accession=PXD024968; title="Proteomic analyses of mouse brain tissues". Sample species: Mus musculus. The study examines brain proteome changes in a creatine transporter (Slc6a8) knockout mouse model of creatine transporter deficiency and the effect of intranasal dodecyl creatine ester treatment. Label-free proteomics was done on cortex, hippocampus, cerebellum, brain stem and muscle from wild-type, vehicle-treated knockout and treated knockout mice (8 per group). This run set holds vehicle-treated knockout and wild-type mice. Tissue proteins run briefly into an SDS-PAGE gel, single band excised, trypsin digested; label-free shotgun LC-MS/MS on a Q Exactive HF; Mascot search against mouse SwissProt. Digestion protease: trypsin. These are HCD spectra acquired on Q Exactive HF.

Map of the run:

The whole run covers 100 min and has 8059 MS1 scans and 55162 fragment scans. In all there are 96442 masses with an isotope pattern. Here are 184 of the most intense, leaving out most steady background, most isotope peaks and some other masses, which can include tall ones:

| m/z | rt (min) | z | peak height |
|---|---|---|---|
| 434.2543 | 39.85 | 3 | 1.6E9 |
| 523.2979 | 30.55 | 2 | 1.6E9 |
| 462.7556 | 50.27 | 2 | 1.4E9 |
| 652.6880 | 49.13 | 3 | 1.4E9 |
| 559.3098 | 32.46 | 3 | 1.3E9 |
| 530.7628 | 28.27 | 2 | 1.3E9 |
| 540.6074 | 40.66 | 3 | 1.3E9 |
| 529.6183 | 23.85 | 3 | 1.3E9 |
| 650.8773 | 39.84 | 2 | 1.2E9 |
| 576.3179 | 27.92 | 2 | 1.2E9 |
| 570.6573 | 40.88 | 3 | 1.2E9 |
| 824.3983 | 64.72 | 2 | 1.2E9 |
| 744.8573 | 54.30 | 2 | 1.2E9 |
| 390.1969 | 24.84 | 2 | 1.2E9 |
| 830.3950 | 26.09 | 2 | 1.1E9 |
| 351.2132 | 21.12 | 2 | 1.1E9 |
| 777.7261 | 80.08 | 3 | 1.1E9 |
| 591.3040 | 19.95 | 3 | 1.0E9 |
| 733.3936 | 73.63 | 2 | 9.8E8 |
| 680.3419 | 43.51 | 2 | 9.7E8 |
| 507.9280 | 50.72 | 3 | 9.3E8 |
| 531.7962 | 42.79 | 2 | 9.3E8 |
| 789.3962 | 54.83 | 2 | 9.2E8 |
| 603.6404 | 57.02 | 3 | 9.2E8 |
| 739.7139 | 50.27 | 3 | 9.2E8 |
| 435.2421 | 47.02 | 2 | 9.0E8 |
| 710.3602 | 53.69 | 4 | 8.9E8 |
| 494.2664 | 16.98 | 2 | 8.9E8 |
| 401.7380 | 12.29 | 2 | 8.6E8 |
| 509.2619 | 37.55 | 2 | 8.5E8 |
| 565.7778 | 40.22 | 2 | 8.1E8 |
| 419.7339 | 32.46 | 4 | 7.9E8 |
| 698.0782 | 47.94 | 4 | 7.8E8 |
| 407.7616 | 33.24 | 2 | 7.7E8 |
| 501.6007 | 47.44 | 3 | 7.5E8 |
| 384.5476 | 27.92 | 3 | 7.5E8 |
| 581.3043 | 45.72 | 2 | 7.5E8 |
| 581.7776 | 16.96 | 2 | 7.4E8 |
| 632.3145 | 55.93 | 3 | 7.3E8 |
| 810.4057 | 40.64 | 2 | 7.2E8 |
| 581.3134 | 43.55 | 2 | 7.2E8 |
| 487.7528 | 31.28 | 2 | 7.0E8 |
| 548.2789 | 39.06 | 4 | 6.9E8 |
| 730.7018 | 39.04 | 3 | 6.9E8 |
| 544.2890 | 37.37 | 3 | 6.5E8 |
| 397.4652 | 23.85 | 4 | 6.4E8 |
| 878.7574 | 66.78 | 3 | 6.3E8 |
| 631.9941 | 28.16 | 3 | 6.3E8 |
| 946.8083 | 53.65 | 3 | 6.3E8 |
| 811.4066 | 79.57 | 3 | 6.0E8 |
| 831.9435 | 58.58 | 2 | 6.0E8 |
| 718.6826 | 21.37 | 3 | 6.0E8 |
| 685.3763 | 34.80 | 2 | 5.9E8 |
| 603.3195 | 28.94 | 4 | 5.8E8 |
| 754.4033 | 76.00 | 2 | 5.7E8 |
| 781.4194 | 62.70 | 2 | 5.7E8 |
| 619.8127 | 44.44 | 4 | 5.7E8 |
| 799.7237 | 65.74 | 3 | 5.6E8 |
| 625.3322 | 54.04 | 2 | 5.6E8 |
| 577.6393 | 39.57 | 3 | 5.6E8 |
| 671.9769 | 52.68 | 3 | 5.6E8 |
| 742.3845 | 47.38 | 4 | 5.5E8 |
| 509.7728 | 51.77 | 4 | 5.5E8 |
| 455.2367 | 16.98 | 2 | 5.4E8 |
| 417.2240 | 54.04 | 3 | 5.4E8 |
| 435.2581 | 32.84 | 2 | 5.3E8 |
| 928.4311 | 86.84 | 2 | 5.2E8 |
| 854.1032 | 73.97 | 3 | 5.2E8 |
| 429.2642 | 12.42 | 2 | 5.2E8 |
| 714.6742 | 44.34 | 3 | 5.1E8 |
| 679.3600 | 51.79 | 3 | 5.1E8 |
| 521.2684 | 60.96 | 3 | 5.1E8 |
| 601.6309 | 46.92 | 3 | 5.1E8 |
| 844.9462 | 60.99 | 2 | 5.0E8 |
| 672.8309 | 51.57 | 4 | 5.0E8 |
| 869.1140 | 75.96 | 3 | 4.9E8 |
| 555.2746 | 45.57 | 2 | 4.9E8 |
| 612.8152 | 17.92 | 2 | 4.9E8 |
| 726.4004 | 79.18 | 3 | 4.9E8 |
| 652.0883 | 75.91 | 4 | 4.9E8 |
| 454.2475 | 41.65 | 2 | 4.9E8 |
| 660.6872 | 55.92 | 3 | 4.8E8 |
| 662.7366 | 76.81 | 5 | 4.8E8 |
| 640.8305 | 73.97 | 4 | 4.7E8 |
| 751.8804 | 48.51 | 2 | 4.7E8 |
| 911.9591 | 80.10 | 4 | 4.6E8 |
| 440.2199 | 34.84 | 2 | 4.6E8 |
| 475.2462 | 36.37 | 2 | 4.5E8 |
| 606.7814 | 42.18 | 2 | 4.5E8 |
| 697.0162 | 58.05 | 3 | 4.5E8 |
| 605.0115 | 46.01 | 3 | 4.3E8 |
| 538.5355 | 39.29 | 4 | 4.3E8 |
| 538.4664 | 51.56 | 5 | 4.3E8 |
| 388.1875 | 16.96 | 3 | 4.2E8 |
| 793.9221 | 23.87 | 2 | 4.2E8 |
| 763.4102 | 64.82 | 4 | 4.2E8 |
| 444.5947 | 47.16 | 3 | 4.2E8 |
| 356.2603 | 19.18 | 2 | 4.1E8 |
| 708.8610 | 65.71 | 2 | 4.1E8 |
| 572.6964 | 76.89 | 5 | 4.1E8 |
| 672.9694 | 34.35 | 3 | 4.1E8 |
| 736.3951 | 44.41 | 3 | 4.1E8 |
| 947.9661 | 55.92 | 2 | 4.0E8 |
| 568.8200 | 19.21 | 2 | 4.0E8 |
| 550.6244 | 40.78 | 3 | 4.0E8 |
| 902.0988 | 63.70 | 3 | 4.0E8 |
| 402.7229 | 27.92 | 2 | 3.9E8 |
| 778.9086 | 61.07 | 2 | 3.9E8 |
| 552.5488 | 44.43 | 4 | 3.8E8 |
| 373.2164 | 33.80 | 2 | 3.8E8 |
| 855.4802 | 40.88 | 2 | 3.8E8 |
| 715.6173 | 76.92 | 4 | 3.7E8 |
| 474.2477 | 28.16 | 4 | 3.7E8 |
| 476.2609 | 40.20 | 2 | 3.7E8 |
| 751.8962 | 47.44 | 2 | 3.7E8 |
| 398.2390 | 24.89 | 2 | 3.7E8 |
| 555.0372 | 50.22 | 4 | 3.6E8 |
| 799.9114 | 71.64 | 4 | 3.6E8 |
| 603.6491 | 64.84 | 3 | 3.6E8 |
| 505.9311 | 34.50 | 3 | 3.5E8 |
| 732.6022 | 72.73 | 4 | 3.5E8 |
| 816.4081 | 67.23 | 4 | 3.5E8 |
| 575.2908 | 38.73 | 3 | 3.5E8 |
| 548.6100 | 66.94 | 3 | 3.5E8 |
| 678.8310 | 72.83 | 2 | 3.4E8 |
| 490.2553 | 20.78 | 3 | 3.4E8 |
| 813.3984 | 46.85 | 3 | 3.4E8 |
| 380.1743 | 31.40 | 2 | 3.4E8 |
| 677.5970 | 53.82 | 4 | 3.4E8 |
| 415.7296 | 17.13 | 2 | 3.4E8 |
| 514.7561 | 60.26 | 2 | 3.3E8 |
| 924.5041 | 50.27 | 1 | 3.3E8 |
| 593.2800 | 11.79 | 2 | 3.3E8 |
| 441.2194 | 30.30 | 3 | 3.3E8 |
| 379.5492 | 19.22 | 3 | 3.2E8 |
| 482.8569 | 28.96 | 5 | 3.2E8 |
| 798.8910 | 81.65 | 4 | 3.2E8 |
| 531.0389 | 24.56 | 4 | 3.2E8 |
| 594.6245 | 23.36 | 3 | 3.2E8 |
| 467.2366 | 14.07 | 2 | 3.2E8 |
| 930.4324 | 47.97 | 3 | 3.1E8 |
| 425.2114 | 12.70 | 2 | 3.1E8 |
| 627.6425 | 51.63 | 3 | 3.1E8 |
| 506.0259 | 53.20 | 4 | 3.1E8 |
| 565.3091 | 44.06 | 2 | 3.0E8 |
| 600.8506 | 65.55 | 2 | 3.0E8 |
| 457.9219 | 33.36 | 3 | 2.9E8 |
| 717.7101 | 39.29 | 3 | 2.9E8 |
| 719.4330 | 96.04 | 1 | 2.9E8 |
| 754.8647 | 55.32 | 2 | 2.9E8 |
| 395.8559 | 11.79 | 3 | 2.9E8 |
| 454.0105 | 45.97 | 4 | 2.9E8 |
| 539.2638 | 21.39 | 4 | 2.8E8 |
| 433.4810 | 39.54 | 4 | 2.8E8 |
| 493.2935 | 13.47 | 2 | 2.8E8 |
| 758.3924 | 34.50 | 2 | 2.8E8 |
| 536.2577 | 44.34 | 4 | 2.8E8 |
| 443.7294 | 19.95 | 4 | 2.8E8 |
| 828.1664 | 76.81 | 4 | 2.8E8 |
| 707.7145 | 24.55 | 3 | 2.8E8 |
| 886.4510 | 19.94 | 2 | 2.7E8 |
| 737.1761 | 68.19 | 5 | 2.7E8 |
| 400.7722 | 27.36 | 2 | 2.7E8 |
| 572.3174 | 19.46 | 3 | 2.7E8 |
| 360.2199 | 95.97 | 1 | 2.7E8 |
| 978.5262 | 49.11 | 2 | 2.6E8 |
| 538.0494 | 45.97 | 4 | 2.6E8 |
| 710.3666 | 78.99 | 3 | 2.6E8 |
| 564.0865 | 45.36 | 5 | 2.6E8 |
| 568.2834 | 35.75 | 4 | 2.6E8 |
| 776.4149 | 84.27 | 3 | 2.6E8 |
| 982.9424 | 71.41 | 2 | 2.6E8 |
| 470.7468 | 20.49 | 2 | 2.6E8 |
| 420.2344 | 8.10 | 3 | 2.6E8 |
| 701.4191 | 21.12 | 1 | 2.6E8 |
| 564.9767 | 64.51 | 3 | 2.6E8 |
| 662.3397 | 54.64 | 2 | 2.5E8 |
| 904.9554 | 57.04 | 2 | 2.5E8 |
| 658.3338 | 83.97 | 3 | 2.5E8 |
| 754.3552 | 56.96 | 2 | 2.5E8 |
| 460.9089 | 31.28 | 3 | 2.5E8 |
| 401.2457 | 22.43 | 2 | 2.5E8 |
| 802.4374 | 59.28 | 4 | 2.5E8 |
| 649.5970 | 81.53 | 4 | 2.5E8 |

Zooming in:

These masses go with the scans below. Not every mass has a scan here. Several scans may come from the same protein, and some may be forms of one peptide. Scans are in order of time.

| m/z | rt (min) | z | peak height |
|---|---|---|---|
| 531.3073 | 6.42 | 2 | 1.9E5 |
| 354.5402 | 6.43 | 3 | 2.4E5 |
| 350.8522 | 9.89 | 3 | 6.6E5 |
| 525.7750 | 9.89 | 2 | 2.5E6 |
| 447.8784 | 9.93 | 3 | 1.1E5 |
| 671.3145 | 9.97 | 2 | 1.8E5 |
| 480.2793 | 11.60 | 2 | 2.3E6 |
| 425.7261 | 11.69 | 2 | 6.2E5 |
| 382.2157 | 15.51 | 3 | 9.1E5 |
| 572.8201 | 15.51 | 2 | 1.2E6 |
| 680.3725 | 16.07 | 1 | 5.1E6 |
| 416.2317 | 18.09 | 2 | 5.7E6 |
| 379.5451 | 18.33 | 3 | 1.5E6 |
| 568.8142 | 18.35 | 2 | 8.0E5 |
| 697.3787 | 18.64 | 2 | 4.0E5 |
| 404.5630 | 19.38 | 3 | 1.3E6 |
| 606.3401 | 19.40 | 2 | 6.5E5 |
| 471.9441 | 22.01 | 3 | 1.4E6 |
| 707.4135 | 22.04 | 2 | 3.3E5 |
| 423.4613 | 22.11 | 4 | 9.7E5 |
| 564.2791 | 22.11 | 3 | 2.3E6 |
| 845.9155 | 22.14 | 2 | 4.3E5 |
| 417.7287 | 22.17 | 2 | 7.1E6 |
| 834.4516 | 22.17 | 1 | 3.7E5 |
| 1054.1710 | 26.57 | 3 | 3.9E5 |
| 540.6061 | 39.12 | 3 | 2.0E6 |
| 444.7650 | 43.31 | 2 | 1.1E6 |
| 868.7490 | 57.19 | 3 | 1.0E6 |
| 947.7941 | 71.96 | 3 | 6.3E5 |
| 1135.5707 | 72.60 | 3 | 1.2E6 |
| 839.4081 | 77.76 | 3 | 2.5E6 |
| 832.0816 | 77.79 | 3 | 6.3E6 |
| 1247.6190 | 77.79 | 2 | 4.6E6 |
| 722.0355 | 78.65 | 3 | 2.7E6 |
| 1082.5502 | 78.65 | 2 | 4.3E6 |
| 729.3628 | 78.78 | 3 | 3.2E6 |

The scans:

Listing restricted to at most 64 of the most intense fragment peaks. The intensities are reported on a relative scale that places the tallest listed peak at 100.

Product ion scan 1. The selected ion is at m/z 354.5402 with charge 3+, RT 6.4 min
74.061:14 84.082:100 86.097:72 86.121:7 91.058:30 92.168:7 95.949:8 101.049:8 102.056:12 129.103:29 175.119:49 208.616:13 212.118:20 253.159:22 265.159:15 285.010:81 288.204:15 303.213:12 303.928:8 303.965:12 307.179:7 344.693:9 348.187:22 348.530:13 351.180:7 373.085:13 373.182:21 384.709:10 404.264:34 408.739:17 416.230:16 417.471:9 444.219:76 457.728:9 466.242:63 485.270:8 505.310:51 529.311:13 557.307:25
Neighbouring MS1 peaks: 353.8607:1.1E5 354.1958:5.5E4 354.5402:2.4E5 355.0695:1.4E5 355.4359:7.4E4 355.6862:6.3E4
Marked peaks: imm. T = 74.061; imm. K-NH3 = 84.082; imm. L/I = 86.097; imm. E = 102.056; y(1) = 175.119; y(4) 2+ = 253.159; y(2) = 303.213; p-H2O 3+ = 348.530; b(3) = 373.182; y(3) = 404.264; b(4) = 444.219; y(4) = 505.310; a(5) = 529.311; b(5) = 557.307
Candidates, best first: {"SREAITTKR": "99%"}

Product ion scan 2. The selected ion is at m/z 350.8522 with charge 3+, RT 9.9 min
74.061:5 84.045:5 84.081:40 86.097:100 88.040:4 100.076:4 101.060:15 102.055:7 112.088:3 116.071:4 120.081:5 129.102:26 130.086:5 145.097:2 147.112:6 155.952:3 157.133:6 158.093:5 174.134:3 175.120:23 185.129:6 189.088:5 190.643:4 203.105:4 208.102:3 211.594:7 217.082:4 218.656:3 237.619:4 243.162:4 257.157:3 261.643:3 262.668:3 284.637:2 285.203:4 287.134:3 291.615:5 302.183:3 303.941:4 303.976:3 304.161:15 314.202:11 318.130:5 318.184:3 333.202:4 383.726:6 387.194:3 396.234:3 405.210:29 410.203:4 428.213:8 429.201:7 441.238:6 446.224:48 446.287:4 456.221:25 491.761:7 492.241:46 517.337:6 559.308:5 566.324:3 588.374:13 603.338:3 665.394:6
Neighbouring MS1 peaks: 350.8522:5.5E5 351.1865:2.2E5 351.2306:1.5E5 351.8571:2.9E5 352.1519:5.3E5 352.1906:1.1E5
Marked peaks: imm. T = 74.061; imm. E-H2O = 84.045; imm. K-NH3 = 84.081; imm. L/I = 86.097; imm. D = 88.040; imm. E = 102.055; imm. R-NH3 = 112.088; y(1)-NH3 = 158.093; y(1) = 175.120; ST internal = 189.088; y(3) 2+ = 203.105; TD internal = 217.082; y(4)-H2O 2+ = 237.619; y(2)-NH3 = 287.134; y(2) = 304.161; TTD internal = 318.130; y(3)-H2O = 387.194; y(3) = 405.210; b(4)-H2O = 428.213; b(4)-NH3 = 429.201; b(4) = 446.224; y(4) = 492.241; b(5) = 559.308
Candidates, best first: {"KTTDISTER": "99%"}

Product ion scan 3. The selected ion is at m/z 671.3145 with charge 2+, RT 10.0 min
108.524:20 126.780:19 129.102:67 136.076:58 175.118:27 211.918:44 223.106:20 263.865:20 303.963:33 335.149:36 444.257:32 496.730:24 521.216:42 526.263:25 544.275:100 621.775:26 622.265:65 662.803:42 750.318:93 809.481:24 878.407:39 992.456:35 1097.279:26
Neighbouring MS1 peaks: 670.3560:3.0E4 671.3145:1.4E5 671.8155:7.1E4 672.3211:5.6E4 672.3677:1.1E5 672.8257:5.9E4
Marked peaks: imm. Y = 136.076; y(1) = 175.118; y(2) = 335.149; y(8) 2+ = 496.730; y(4) = 521.216; y(10) 2+ = 621.775; y(5) = 622.265; p-NH3 2+ = 662.803; y(6) = 750.318; y(7) = 878.407; y(8) = 992.456
Candidates, best first: {"VSYNKQTGEC[Carbamidomethyl]R": "99%"}

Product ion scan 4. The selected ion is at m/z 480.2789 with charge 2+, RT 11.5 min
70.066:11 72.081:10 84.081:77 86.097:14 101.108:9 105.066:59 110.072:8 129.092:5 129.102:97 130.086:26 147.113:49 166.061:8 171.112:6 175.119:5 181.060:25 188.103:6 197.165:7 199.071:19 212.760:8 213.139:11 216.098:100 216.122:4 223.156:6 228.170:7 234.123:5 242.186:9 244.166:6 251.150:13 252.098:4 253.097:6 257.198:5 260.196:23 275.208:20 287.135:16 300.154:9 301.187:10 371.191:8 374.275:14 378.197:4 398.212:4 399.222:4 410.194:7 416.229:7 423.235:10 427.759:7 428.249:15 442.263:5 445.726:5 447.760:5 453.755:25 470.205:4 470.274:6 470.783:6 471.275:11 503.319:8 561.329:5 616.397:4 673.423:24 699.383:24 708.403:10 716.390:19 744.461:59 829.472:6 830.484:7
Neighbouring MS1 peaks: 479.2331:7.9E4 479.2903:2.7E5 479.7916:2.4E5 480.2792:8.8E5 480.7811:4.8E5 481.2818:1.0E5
Marked peaks: imm. V = 72.081; imm. K-NH3 = 84.081; imm. L/I = 86.097; imm. K = 101.108; y(1)-H2O = 129.102; y(1)-NH3 = 130.086; y(1) = 147.113; a(2) = 188.103; b(2)-NH3 = 199.071; b(2) = 216.098; y(2)-H2O = 257.198; y(2) = 275.208; b(3) = 287.135; GIE internal = 300.154; AGIE internal = 371.191; y(3) = 374.275; GIEV internal = 399.222; y(8)-H2O 2+ = 427.759; y(8)-NH3 2+ = 428.249; p-H2O 2+ = 471.275; y(4) = 503.319; y(5) = 616.397; y(6) = 673.423; y(7) = 744.461
Candidates, best first: {"SQAGIEVKK": "99%"}

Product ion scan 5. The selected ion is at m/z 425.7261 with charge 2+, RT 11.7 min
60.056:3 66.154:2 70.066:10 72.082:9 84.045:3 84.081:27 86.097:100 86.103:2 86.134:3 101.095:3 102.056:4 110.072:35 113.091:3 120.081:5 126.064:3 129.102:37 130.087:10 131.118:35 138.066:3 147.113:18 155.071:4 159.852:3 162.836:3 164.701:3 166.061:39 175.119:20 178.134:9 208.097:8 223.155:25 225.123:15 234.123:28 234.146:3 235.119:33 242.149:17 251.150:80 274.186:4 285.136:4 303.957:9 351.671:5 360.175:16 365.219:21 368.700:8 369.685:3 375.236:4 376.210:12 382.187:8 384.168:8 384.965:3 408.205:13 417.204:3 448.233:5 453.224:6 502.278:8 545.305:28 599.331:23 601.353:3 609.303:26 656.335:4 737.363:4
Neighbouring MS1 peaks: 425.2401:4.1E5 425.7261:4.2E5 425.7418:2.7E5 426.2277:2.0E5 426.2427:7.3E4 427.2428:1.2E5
Marked peaks: imm. V = 72.082; imm. Q-NH3 = 84.045; imm. L/I = 86.097; y(1) = 175.119; b(2)-NH3 = 225.123; b(2) = 242.149; y(2) = 274.186; y(6)-H2O 2+ = 360.175; y(3) = 375.236; y(5)-CH4SO = 545.305; y(5) = 609.303; y(6) = 737.363
Candidates, best first: {"LQSM[Oxidation]TVR": "99%"}

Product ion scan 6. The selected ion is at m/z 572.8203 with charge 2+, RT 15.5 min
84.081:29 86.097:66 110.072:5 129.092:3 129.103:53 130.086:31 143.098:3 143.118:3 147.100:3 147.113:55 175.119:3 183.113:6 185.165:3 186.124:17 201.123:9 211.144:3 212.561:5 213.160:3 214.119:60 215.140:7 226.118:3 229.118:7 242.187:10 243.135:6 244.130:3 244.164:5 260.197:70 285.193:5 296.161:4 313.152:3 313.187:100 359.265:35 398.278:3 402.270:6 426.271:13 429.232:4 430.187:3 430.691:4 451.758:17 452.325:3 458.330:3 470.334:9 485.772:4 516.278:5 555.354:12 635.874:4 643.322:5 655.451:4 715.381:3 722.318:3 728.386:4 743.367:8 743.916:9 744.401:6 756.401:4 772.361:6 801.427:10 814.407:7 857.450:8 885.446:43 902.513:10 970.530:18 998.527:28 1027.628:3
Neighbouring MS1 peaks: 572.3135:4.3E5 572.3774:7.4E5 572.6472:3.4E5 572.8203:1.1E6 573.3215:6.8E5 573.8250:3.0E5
Marked peaks: imm. K-NH3 = 84.081; imm. L/I = 86.097; y(1)-H2O = 129.103; y(1)-NH3 = 130.086; y(1) = 147.113; a(2) = 215.140; y(2)-H2O = 242.187; b(2) = 243.135; y(2) = 260.197; y(4) = 402.270; y(9) 2+ = 451.758; y(10) 2+ = 516.278; b(7) = 743.367; b(8) = 814.407; a(9) = 857.450; b(9) = 885.446; y(9) = 902.513; a(10) = 970.530; b(10) = 998.527
Candidates, best first: {"IEGTRGEAALK": "99%"}

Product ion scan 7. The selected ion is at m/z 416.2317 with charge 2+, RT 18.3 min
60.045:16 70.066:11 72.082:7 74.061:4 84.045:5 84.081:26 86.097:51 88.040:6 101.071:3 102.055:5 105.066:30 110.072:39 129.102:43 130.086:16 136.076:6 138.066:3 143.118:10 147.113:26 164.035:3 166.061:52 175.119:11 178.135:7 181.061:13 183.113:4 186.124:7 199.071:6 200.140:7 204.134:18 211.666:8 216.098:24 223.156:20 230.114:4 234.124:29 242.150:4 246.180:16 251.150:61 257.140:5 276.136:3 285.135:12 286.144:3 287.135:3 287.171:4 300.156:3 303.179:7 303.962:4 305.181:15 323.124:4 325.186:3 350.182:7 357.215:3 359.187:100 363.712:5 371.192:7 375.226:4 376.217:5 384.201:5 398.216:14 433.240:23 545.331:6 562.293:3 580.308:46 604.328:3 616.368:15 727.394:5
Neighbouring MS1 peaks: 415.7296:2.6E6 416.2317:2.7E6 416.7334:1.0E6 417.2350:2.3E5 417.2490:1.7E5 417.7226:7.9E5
Marked peaks: imm. T = 74.061; imm. K-NH3 = 84.081; imm. L/I = 86.097; imm. H = 110.072; y(1)-H2O = 129.102; y(1)-NH3 = 130.086; y(1) = 147.113; y(2)-H2O = 186.124; y(2) = 204.134; a(2) = 223.156; GAT internal = 230.114; b(2) = 251.150; HF-CO internal = 257.140; FGA internal = 276.136; HF internal = 285.135; y(3)-H2O = 287.171; y(3) = 305.181; y(7)-H2O 2+ = 350.182; y(7) 2+ = 359.187; y(4) = 376.217; b(3) = 398.216; y(5) = 433.240; y(6)-H2O = 562.293; y(6) = 580.308
Candidates, best first: {"IHFGATGK as its M+1 isotope": "90%"}
Further peaks fit a co-eluting peptide: SQAGIEVK, 2+, precursor 416.23. Ions: b(2) = 216.098; y(2) = 246.180; b(3) = 287.135; y(3) = 375.226; y(5) = 545.331; y(6) = 616.368

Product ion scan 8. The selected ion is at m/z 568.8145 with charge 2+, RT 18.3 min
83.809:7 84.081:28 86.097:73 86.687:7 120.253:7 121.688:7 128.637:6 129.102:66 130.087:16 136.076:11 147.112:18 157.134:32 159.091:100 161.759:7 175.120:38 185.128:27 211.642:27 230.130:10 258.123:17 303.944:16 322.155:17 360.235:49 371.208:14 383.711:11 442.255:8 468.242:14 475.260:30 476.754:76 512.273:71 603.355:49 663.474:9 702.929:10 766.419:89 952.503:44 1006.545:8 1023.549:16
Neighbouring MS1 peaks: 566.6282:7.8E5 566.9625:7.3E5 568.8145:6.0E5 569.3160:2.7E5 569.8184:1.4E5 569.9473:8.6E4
Marked peaks: imm. K-NH3 = 84.081; imm. L/I = 86.097; imm. Y = 136.076; a(2) = 157.134; imm. W = 159.091; y(1) = 175.120; b(2) = 185.128; AW-CO internal = 230.130; AW internal = 258.123; y(3) = 360.235; b(3) = 371.208; y(6) 2+ = 383.711; y(7)-NH3 2+ = 468.242; y(4) = 475.260; y(7) 2+ = 476.754; y(8) 2+ = 512.273; y(5) = 603.355; y(6) = 766.419; y(7) = 952.503; y(8) = 1023.549
Candidates, best first: {"IAWYKDGKR": "99%"}

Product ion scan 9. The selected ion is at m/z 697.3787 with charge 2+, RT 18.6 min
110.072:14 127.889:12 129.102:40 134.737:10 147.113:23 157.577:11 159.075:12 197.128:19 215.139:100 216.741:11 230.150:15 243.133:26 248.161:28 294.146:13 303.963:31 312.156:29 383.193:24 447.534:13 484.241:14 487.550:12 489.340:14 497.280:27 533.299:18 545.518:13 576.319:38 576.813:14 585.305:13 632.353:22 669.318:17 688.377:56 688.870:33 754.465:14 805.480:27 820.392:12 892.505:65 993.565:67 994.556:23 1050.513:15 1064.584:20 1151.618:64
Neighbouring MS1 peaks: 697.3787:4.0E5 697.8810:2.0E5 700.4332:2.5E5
Marked peaks: y(1)-H2O = 129.102; y(1) = 147.113; SA internal = 159.075; a(2) = 215.139; y(2)-H2O = 230.150; b(2) = 243.133; y(2) = 248.161; b(3)-H2O = 312.156; b(4)-H2O = 383.193; b(5)-H2O = 484.241; y(4) = 489.340; y(9) 2+ = 497.280; y(11) 2+ = 576.319; p-H2O 2+ = 688.377; p-NH3 2+ = 688.870; y(7) = 805.480; y(8) = 892.505; y(9) = 993.565; y(10) = 1064.584; y(11) = 1151.618
Candidates, best first: {"ELSATSSTQKITK": "99%"}

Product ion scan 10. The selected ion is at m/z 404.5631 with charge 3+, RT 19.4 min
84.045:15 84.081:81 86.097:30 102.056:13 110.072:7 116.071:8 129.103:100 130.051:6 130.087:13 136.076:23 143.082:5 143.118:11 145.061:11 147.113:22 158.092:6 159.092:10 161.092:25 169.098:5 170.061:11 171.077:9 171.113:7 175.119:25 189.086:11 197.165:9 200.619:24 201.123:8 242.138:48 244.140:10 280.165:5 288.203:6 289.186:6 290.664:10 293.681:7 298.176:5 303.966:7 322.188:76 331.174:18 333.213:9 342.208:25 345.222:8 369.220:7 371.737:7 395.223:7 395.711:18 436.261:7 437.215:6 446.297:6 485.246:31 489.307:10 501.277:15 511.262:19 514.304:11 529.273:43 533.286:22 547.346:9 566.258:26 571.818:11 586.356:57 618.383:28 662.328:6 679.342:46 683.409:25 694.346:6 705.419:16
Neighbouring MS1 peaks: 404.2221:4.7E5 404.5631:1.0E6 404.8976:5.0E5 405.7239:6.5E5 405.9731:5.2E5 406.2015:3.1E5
Marked peaks: imm. K-NH3 = 84.081; imm. L/I = 86.097; y(1)-H2O = 129.103; y(1)-NH3 = 130.087; y(1) = 147.113; y(2)-NH3 = 201.123; b(2) = 244.140; PSI-H2O internal = 280.165; y(3) = 289.186; y(6) 2+ = 293.681; PSI internal = 298.176; b(3) = 331.174; y(7) 2+ = 342.208; y(5) = 489.307; a(5) = 501.277; b(5)-H2O = 511.262; b(5) = 529.273; b(11) 2+ = 533.286; y(6) = 586.356; y(7) = 683.409
Candidates, best first: {"SRSPTPPSIAAK": "99%"}
Further peaks fit a co-eluting peptide: TSATLSVK, 2+, precursor 403.73. Ions: b(2) = 189.086; y(3) = 333.213; y(4) = 446.297; y(5) = 547.346; y(6) = 618.383; y(7) = 705.419

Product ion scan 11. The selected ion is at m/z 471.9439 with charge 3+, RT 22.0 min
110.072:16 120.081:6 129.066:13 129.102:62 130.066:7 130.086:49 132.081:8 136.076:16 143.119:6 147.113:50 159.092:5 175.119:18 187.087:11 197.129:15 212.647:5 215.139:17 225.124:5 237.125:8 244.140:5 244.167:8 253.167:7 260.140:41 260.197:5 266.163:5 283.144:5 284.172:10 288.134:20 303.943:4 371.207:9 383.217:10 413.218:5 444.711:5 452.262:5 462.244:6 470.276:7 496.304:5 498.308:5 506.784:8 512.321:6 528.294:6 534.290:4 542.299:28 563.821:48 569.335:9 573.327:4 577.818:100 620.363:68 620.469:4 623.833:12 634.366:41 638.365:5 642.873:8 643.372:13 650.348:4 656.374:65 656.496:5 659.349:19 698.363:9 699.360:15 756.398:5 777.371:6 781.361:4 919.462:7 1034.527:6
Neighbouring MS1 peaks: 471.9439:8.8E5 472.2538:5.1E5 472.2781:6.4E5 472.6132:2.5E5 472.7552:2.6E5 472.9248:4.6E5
Compared with scan 6, the neutral mass is about 269.18 Da heavier. The peaks in common include that scan's y(1) and y(2). Moved by the same mass: scan 6's b(2) to 512.321 (b(4) here).
Marked peaks: y(1)-H2O = 129.102; y(1)-NH3 = 130.086; y(1) = 147.113; b(2)-NH3 = 253.167; y(2) = 260.197; y(5) 2+ = 266.163; b(9) 2+ = 506.784; b(4) = 512.321; b(10) 2+ = 542.299; y(11)-H2O 2+ = 563.821; b(5) = 569.335; b(11) 2+ = 577.818; b(12) 2+ = 634.366
Candidates, best first: {"IRIEGTRGEAALK": "99%"}

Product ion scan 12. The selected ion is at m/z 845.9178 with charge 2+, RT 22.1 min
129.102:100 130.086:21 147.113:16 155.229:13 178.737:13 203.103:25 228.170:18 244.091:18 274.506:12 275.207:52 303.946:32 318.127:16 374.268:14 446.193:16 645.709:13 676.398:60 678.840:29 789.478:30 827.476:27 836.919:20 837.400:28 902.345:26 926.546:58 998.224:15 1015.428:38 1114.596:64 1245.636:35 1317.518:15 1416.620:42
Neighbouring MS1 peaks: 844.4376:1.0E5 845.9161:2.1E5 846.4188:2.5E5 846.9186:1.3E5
Marked peaks: y(1)-H2O = 129.102; y(1)-NH3 = 130.086; y(1) = 147.113; b(2) = 203.103; VK internal = 228.170; DQ internal = 244.091; y(2) = 275.207; b(3) = 318.127; b(4) = 446.193; y(6) = 676.398; y(12)-NH3 2+ = 678.840; y(7) = 789.478; p-H2O 2+ = 836.919; p-NH3 2+ = 837.400; b(8) = 902.345; y(8) = 926.546; b(9) = 1015.428; y(10) = 1114.596; y(11) = 1245.636; b(13) = 1416.620
Candidates, best first: {"TTDQMGMHISSQVKK": "99%"}

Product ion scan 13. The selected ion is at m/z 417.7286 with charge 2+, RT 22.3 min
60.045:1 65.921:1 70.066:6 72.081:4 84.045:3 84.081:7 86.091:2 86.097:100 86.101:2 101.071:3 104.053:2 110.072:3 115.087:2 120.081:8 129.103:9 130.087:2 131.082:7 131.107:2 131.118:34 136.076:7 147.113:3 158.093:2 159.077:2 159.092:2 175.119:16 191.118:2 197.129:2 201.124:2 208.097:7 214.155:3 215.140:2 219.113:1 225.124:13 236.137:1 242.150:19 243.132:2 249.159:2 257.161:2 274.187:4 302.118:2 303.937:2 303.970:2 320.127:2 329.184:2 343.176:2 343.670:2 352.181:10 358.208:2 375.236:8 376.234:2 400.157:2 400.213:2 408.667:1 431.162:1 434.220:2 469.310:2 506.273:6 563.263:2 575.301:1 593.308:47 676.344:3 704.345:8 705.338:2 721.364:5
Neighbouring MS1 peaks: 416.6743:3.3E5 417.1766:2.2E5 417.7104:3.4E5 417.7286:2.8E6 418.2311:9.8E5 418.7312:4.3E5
Against scan 5, this peptide measures about 16.00 Da lighter. Recurring here: that scan's b(2), y(1), y(2) and y(3). Moved by the same mass: scan 5's y(5) to 593.308, y(6) to 721.364.
Marked peaks: imm. S = 60.045; imm. V = 72.081; imm. Q-NH3 = 84.045; imm. L/I = 86.097; imm. Q = 101.071; imm. M = 104.053; y(1)-NH3 = 158.093; y(1) = 175.119; TV internal = 201.124; a(2) = 214.155; b(2)-NH3 = 225.124; b(2) = 242.150; y(2)-NH3 = 257.161; y(2) = 274.187; SMT-H2O internal = 302.118; SMT internal = 320.127; b(3) = 329.184; y(6)-H2O 2+ = 352.181; y(3)-NH3 = 358.208; y(3) = 375.236; y(4) = 506.273; y(5)-H2O = 575.301; y(5) = 593.308; y(6)-NH3 = 704.345; y(6) = 721.364
Candidates, best first: {"LQSMTVR": "99%"}

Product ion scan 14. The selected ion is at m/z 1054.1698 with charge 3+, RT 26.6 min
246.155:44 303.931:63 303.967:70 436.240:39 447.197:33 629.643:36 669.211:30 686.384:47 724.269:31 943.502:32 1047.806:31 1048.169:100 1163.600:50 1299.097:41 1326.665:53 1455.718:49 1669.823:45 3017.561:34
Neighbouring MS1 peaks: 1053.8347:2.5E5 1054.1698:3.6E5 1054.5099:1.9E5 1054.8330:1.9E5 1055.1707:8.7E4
Marked peaks: y(4) = 436.240; b(4)-H2O = 447.197; y(6) = 686.384; p-NH3 3+ = 1048.169; y(10) = 1163.600; y(11) = 1326.665; y(12) = 1455.718; y(14) = 1669.823
Candidates, best first: {"EPTHVEESHSQQTTLEYGYKEHISTTK as its M+1 isotope": "45%", "EPTHVEESHSQ[Deamidated]QTTLEYGYKEHISTTK": "5%", "EPTHVEESHSQQ[Deamidated]TTLEYGYKEHISTTK": "5%"}
A deamidated peptide is hard to tell from a heavier isotope of the unmodified one.

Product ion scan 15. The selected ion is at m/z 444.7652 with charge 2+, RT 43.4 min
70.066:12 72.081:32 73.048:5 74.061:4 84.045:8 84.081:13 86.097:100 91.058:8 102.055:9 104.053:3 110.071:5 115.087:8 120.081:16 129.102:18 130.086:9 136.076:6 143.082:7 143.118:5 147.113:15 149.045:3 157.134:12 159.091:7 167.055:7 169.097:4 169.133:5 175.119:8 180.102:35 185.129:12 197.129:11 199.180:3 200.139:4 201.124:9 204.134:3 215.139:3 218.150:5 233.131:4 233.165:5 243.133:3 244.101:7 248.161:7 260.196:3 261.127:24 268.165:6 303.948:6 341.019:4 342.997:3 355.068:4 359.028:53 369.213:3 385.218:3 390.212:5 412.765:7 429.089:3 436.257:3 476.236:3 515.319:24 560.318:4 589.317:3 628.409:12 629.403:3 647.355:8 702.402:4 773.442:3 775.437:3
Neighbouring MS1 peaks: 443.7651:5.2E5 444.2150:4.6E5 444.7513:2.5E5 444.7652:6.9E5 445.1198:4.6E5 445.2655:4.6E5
Marked peaks: imm. P = 70.066; imm. V = 72.081; imm. T = 74.061; imm. K-NH3 = 84.081; imm. L/I = 86.097; imm. M = 104.053; y(1)-H2O = 129.102; y(1)-NH3 = 130.086; y(1) = 147.113; PA internal = 169.097; b(2)-CH4SO = 197.129; y(4)-NH3 2+ = 201.124; a(2) = 233.131; y(2) = 248.161; b(2) = 261.127; PAV internal = 268.165; PAVT internal = 369.213; p-CH4SO 2+ = 412.765; p-NH3 2+ = 436.257; y(5) = 515.319; y(6) = 628.409; y(7) = 775.437
Candidates, best first: {"LM[Oxidation]IPAVTK": "99%"}

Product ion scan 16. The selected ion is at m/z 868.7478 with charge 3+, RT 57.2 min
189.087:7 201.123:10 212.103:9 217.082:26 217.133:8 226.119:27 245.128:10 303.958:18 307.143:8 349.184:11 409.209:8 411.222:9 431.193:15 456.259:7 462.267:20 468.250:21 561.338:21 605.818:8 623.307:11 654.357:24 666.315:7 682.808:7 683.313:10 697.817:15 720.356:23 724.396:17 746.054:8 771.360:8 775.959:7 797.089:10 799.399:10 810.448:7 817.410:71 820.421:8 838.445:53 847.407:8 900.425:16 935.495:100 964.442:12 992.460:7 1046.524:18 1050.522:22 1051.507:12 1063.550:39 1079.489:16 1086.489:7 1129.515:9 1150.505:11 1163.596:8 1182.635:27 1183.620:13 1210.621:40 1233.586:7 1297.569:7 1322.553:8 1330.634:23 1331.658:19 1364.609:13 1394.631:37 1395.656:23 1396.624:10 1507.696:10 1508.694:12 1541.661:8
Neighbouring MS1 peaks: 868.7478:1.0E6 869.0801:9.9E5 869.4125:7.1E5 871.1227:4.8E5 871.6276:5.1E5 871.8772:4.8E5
Marked peaks: DT-CO internal = 189.087; DT internal = 217.082; FP-CO internal = 217.133; PQ internal = 226.119; FP internal = 245.128; y(7) 2+ = 409.209; y(3) = 411.222; PFAD internal = 431.193; b(4) = 456.259; b(9) 2+ = 468.250; b(11) 2+ = 605.818; y(5) = 623.307; b(6) = 654.357; y(12) 2+ = 697.817; y(6) = 720.356; y(13) 2+ = 771.360; y(7)-H2O = 799.399; a(8) = 810.448; y(7) = 817.410; b(8)-H2O = 820.421; b(8) = 838.445; b(9) = 935.495; y(8) = 964.442; b(10)-NH3 = 1046.524; b(10) = 1063.550; y(9) = 1079.489; y(10) = 1150.505; b(11) = 1210.621; y(11)-CH4SO = 1233.586; y(11) = 1297.569; y(12)-CH4SO = 1330.634; y(12) = 1394.631
Candidates, best first: {"VRAEPTPSPQFPFADM[Oxidation]PPPDTYK": "90%"}

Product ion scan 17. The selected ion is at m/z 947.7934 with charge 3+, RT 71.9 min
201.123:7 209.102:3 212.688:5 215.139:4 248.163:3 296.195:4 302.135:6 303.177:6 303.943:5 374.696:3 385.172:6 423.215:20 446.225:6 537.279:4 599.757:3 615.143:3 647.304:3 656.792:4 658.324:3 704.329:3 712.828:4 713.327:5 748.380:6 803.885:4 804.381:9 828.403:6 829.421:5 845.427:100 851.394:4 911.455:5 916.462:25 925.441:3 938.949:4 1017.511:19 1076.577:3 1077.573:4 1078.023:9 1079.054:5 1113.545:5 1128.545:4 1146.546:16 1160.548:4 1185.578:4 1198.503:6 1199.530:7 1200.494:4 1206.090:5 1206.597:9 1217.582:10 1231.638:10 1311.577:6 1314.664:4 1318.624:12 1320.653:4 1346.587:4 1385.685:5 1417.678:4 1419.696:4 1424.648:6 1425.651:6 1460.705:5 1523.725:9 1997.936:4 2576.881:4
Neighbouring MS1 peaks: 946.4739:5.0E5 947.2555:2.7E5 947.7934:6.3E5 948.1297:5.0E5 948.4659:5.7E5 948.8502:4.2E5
Marked peaks: VT internal = 201.123; TAE internal = 302.135; y(2) = 303.177; y(6) 2+ = 374.696; y(7) 2+ = 423.215; y(4) = 537.279; y(6) = 748.380; y(7)-NH3 = 828.403; y(7) = 845.427; y(8) = 916.462; y(9) = 1017.511; y(20) 2+ = 1078.023; y(21) 2+ = 1113.545; y(10)-H2O = 1128.545; y(10) = 1146.546; b(13) = 1198.503; y(23) 2+ = 1206.090; y(23) 2+ iso1 = 1206.597; y(11) = 1217.582; b(14) = 1311.577; y(12) = 1318.624; y(27) 2+ = 1385.685; b(15) = 1424.648; b(15) iso1 = 1425.651; b(16) = 1523.725
Candidates, best first: {"ATNGSGQATSTAELLVTAETAPPNFSQR plus a sodium ion in place of a proton (+21.982 Da), site not determined": "90%"}

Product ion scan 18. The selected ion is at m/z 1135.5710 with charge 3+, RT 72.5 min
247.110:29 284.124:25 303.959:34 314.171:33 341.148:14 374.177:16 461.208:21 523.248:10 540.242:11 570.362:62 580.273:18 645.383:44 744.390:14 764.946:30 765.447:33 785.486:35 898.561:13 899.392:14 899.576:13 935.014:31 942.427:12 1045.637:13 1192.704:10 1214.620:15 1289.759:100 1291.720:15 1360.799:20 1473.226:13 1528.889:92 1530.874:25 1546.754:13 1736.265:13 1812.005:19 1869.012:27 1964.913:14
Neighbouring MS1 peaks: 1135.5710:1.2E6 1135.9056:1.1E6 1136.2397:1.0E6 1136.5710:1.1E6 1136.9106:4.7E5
Marked peaks: VM[Oxidation] internal = 247.110; PGE internal = 284.124; b(3) = 314.171; GPGE internal = 341.148; b(4) = 461.208; PGEPAA internal = 523.248; y(5) = 570.362; y(11) 2+ = 645.383; y(14) 2+ = 764.946; y(14) 2+ iso1 = 765.447; y(7) = 785.486; y(8) = 898.561; y(18) 2+ = 935.014; y(9) = 1045.637; y(10) = 1192.704; y(11) = 1289.759; y(12) = 1360.799; y(14) = 1528.889; y(17) = 1812.005; y(18) = 1869.012
Candidates, best first: {"DVVM[Oxidation]TDTSITEEQAGPGEPAAPFFISKPVVQK": "90%"}

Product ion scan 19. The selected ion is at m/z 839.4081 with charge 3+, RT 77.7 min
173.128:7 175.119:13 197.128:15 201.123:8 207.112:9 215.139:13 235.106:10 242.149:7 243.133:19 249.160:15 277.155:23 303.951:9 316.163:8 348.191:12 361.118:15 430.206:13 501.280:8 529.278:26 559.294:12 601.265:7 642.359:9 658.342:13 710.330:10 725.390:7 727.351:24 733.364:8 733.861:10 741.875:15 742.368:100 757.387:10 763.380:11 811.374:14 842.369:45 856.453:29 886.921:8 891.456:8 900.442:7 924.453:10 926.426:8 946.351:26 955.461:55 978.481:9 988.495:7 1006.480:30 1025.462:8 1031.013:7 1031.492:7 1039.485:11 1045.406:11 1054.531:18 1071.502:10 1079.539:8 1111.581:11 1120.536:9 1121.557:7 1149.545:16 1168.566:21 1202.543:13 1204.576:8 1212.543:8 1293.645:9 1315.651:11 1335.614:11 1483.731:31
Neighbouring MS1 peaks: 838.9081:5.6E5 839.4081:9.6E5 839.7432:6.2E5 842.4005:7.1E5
Marked peaks: none made
Candidates, best first: none found

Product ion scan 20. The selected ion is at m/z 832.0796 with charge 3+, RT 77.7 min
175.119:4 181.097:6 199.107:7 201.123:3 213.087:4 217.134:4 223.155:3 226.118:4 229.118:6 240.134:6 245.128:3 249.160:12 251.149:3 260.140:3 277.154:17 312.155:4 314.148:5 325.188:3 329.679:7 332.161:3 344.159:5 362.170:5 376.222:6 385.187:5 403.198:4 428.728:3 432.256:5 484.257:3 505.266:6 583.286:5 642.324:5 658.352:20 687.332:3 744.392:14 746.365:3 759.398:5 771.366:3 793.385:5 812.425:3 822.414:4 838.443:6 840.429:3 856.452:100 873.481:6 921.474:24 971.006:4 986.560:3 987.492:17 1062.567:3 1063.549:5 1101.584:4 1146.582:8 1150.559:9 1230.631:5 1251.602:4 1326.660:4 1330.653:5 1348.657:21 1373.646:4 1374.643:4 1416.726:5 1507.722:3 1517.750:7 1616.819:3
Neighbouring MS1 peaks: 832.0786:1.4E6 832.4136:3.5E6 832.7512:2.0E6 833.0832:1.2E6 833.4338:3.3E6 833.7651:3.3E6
Marked peaks: y(1) = 175.119; PT-H2O internal = 181.097; PT internal = 199.107; VE-CO internal = 201.123; PF-CO internal = 217.134; VE internal = 229.118; PAA internal = 240.134; PF internal = 245.128; a(2) = 249.160; b(2) = 277.154; PFS-H2O internal = 314.148; y(6) 2+ = 329.679; PFS internal = 332.161; PTY-H2O internal = 344.159; PTY internal = 362.170; b(3) = 376.222; APFS internal = 403.198; y(8) 2+ = 428.728; y(4) = 432.256; PAAPF internal = 484.257; b(4) = 505.266; y(6) = 658.352; b(7) = 744.392; y(7) = 759.398; y(8)-H2O = 838.443; y(8) = 856.452; y(9) = 987.492; b(11) = 1146.582; y(10) = 1150.559; y(11) = 1251.602; b(13)-H2O = 1326.660; y(12)-H2O = 1330.653; y(12) = 1348.657
Candidates, best first: {"LYVEPAAPFSAPTYMPTPEAVSR": "99%"}

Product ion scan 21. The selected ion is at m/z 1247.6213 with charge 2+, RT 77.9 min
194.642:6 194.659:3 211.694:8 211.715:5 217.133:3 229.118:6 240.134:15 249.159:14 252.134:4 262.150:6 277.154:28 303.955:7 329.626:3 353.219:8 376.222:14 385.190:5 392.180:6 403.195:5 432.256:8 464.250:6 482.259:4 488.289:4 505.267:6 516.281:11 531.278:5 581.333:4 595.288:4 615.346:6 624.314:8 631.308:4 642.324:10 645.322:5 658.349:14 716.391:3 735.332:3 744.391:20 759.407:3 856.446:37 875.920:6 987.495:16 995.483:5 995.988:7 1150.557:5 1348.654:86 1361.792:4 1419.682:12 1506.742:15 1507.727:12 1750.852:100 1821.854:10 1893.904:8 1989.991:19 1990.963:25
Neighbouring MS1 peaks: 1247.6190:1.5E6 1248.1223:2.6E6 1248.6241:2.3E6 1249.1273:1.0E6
The same neutral mass as scan 20, in a different charge state and at about the same time. Shared peaks include that scan's b(7), y(4), y(6), y(7), y(8), y(9), y(10) and y(12).
Marked peaks: VE internal = 229.118; PAA internal = 240.134; a(2) = 249.159; y(2) = 262.150; b(2) = 277.154; b(3) = 376.222; YVE internal = 392.180; APFS internal = 403.195; y(4) = 432.256; b(4) = 505.267; y(6) = 658.349; a(7) = 716.391; b(7) = 744.391; y(7) = 759.407; y(8) = 856.446; y(16) 2+ = 875.920; y(9) = 987.495; y(19) 2+ = 995.483; y(19) 2+ iso1 = 995.988; y(10) = 1150.557; y(12) = 1348.654; y(13) = 1419.682; y(14) = 1506.742; b(14) = 1507.727; y(16) = 1750.852; y(17) = 1821.854; y(19) = 1989.991
Candidates, best first: {"LYVEPAAPFSAPTYMPTPEAVSR": "99%"}

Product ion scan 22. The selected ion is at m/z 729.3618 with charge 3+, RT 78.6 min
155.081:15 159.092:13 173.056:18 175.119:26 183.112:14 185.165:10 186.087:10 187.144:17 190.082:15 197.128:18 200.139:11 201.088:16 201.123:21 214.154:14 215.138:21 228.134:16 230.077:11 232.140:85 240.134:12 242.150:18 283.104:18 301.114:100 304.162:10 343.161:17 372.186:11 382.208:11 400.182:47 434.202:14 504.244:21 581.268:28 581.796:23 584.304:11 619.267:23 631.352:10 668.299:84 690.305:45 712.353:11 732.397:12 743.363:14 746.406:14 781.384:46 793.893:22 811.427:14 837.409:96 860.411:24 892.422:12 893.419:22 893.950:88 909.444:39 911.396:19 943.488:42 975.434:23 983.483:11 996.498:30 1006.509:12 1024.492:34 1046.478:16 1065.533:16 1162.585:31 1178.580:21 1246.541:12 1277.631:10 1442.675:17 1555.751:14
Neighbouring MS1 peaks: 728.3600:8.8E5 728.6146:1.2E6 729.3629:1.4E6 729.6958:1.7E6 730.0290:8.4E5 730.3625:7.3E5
Marked peaks: none made
Candidates, best first: unknown

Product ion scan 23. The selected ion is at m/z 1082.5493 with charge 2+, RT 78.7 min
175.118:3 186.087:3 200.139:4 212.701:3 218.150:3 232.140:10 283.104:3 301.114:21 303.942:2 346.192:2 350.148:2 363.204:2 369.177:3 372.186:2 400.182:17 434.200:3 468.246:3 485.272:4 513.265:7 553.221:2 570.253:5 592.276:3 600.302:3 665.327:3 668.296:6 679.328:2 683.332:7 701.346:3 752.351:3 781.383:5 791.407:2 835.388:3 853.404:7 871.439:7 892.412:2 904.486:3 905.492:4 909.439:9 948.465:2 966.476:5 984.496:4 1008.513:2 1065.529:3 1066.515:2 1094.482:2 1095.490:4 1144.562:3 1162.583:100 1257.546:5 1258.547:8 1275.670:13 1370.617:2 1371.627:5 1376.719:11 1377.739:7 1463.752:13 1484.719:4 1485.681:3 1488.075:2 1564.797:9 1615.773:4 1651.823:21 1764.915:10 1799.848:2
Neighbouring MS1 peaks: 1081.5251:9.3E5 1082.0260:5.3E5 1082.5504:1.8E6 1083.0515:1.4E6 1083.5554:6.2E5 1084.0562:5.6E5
Marked peaks: y(1) = 175.118; GQ internal = 186.087; y(2) = 232.140; b(3)-H2O = 283.104; b(3) = 301.114; a(4) = 372.186; b(4) = 400.182; y(4) = 434.200; a(5) = 485.272; b(5) = 513.265; b(6) = 600.302; y(6) = 668.296; b(7)-H2O = 683.332; b(7) = 701.346; y(7) = 781.383; y(8)-NH3 = 892.412; y(8) = 909.439; b(10)-H2O = 984.496; y(9) = 1008.513; y(10) = 1065.529; y(11)-H2O = 1144.562; y(11) = 1162.583; y(12) = 1275.670; y(13) = 1376.719; y(14) = 1463.752; y(15) = 1564.797; y(16) = 1651.823; y(17) = 1764.915
Candidates, best first: {"DGQVISTSTLPGVQISFSDGR": "99%"}

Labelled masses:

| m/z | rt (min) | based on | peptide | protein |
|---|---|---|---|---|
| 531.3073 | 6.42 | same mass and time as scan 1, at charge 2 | SREAITTKR | Ttn |
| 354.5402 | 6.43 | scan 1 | SREAITTKR | Ttn |
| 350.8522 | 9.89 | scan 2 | KTTDISTER | Ttn |
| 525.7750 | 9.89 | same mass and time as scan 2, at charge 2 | KTTDISTER | Ttn |
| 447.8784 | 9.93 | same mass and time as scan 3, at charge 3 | VSYNKQTGEC[Carbamidomethyl]R | Ttn |
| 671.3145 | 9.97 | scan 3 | VSYNKQTGEC[Carbamidomethyl]R | Ttn |
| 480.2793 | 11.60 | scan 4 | SQAGIEVKK | Ttn |
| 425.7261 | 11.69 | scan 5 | LQSM[Oxidation]TVR | Ttn |
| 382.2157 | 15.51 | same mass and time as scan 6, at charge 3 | IEGTRGEAALK | Ttn |
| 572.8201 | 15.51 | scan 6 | IEGTRGEAALK | Ttn |
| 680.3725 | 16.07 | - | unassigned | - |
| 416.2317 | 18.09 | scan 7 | IHFGATGK as its M+1 isotope | Myh4 (or a close relative) |
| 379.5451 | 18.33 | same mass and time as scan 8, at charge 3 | IAWYKDGKR | Ttn |
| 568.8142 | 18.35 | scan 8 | IAWYKDGKR | Ttn |
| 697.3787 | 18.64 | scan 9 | ELSATSSTQKITK | Ttn |
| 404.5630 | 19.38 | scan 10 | SRSPTPPSIAAK | Ttn |
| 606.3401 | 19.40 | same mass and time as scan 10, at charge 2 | SRSPTPPSIAAK | Ttn |
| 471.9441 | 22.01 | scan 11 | IRIEGTRGEAALK | Ttn |
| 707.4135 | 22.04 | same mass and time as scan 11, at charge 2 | IRIEGTRGEAALK | Ttn |
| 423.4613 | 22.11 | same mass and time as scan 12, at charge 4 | TTDQMGMHISSQVKK | Ttn |
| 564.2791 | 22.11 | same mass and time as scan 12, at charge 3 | TTDQMGMHISSQVKK | Ttn |
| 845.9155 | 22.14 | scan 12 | TTDQMGMHISSQVKK | Ttn |
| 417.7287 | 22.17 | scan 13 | LQSMTVR | Ttn |
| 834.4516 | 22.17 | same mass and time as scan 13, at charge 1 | LQSMTVR | Ttn |
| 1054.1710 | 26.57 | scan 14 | EPTHVEESHSQQTTLEYGYKEHISTTK as its M+1 isotope (only a guess) | Ttn, if the peptide is right |
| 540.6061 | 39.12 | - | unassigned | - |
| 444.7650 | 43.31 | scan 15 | LM[Oxidation]IPAVTK | Ttn |
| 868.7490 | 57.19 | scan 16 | VRAEPTPSPQFPFADM[Oxidation]PPPDTYK | Ttn |
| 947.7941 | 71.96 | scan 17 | ATNGSGQATSTAELLVTAETAPPNFSQR plus a sodium ion in place of a proton (+21.982 Da), site not determined | Ttn |
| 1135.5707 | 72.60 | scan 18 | DVVM[Oxidation]TDTSITEEQAGPGEPAAPFFISKPVVQK | Ttn |
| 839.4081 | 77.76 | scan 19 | unassigned | - |
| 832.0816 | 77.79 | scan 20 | LYVEPAAPFSAPTYMPTPEAVSR | Ttn |
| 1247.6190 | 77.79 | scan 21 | LYVEPAAPFSAPTYMPTPEAVSR | Ttn |
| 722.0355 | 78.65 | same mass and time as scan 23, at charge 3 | DGQVISTSTLPGVQISFSDGR | Ttn |
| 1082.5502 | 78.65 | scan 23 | DGQVISTSTLPGVQISFSDGR | Ttn |
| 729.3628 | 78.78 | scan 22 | unassigned | - |

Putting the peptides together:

- Scans 1, 2, 3, 4, 5, 6, 8, 9, 10, 11, 12, 13, 15, 16, 17, 18, 20, 21 and 23: 17 peptides of Titin (Ttn, A2ASS6). These scans cover residues 42-62, 65-72, 82-116, 262-273, 630-638, 780-802, 846-858, 872-903, 1063-1094, 1132-1142, 1324-1332, 1381-1403 and 1610-1622 of its 35213 residues. Scan 14 may belong here too.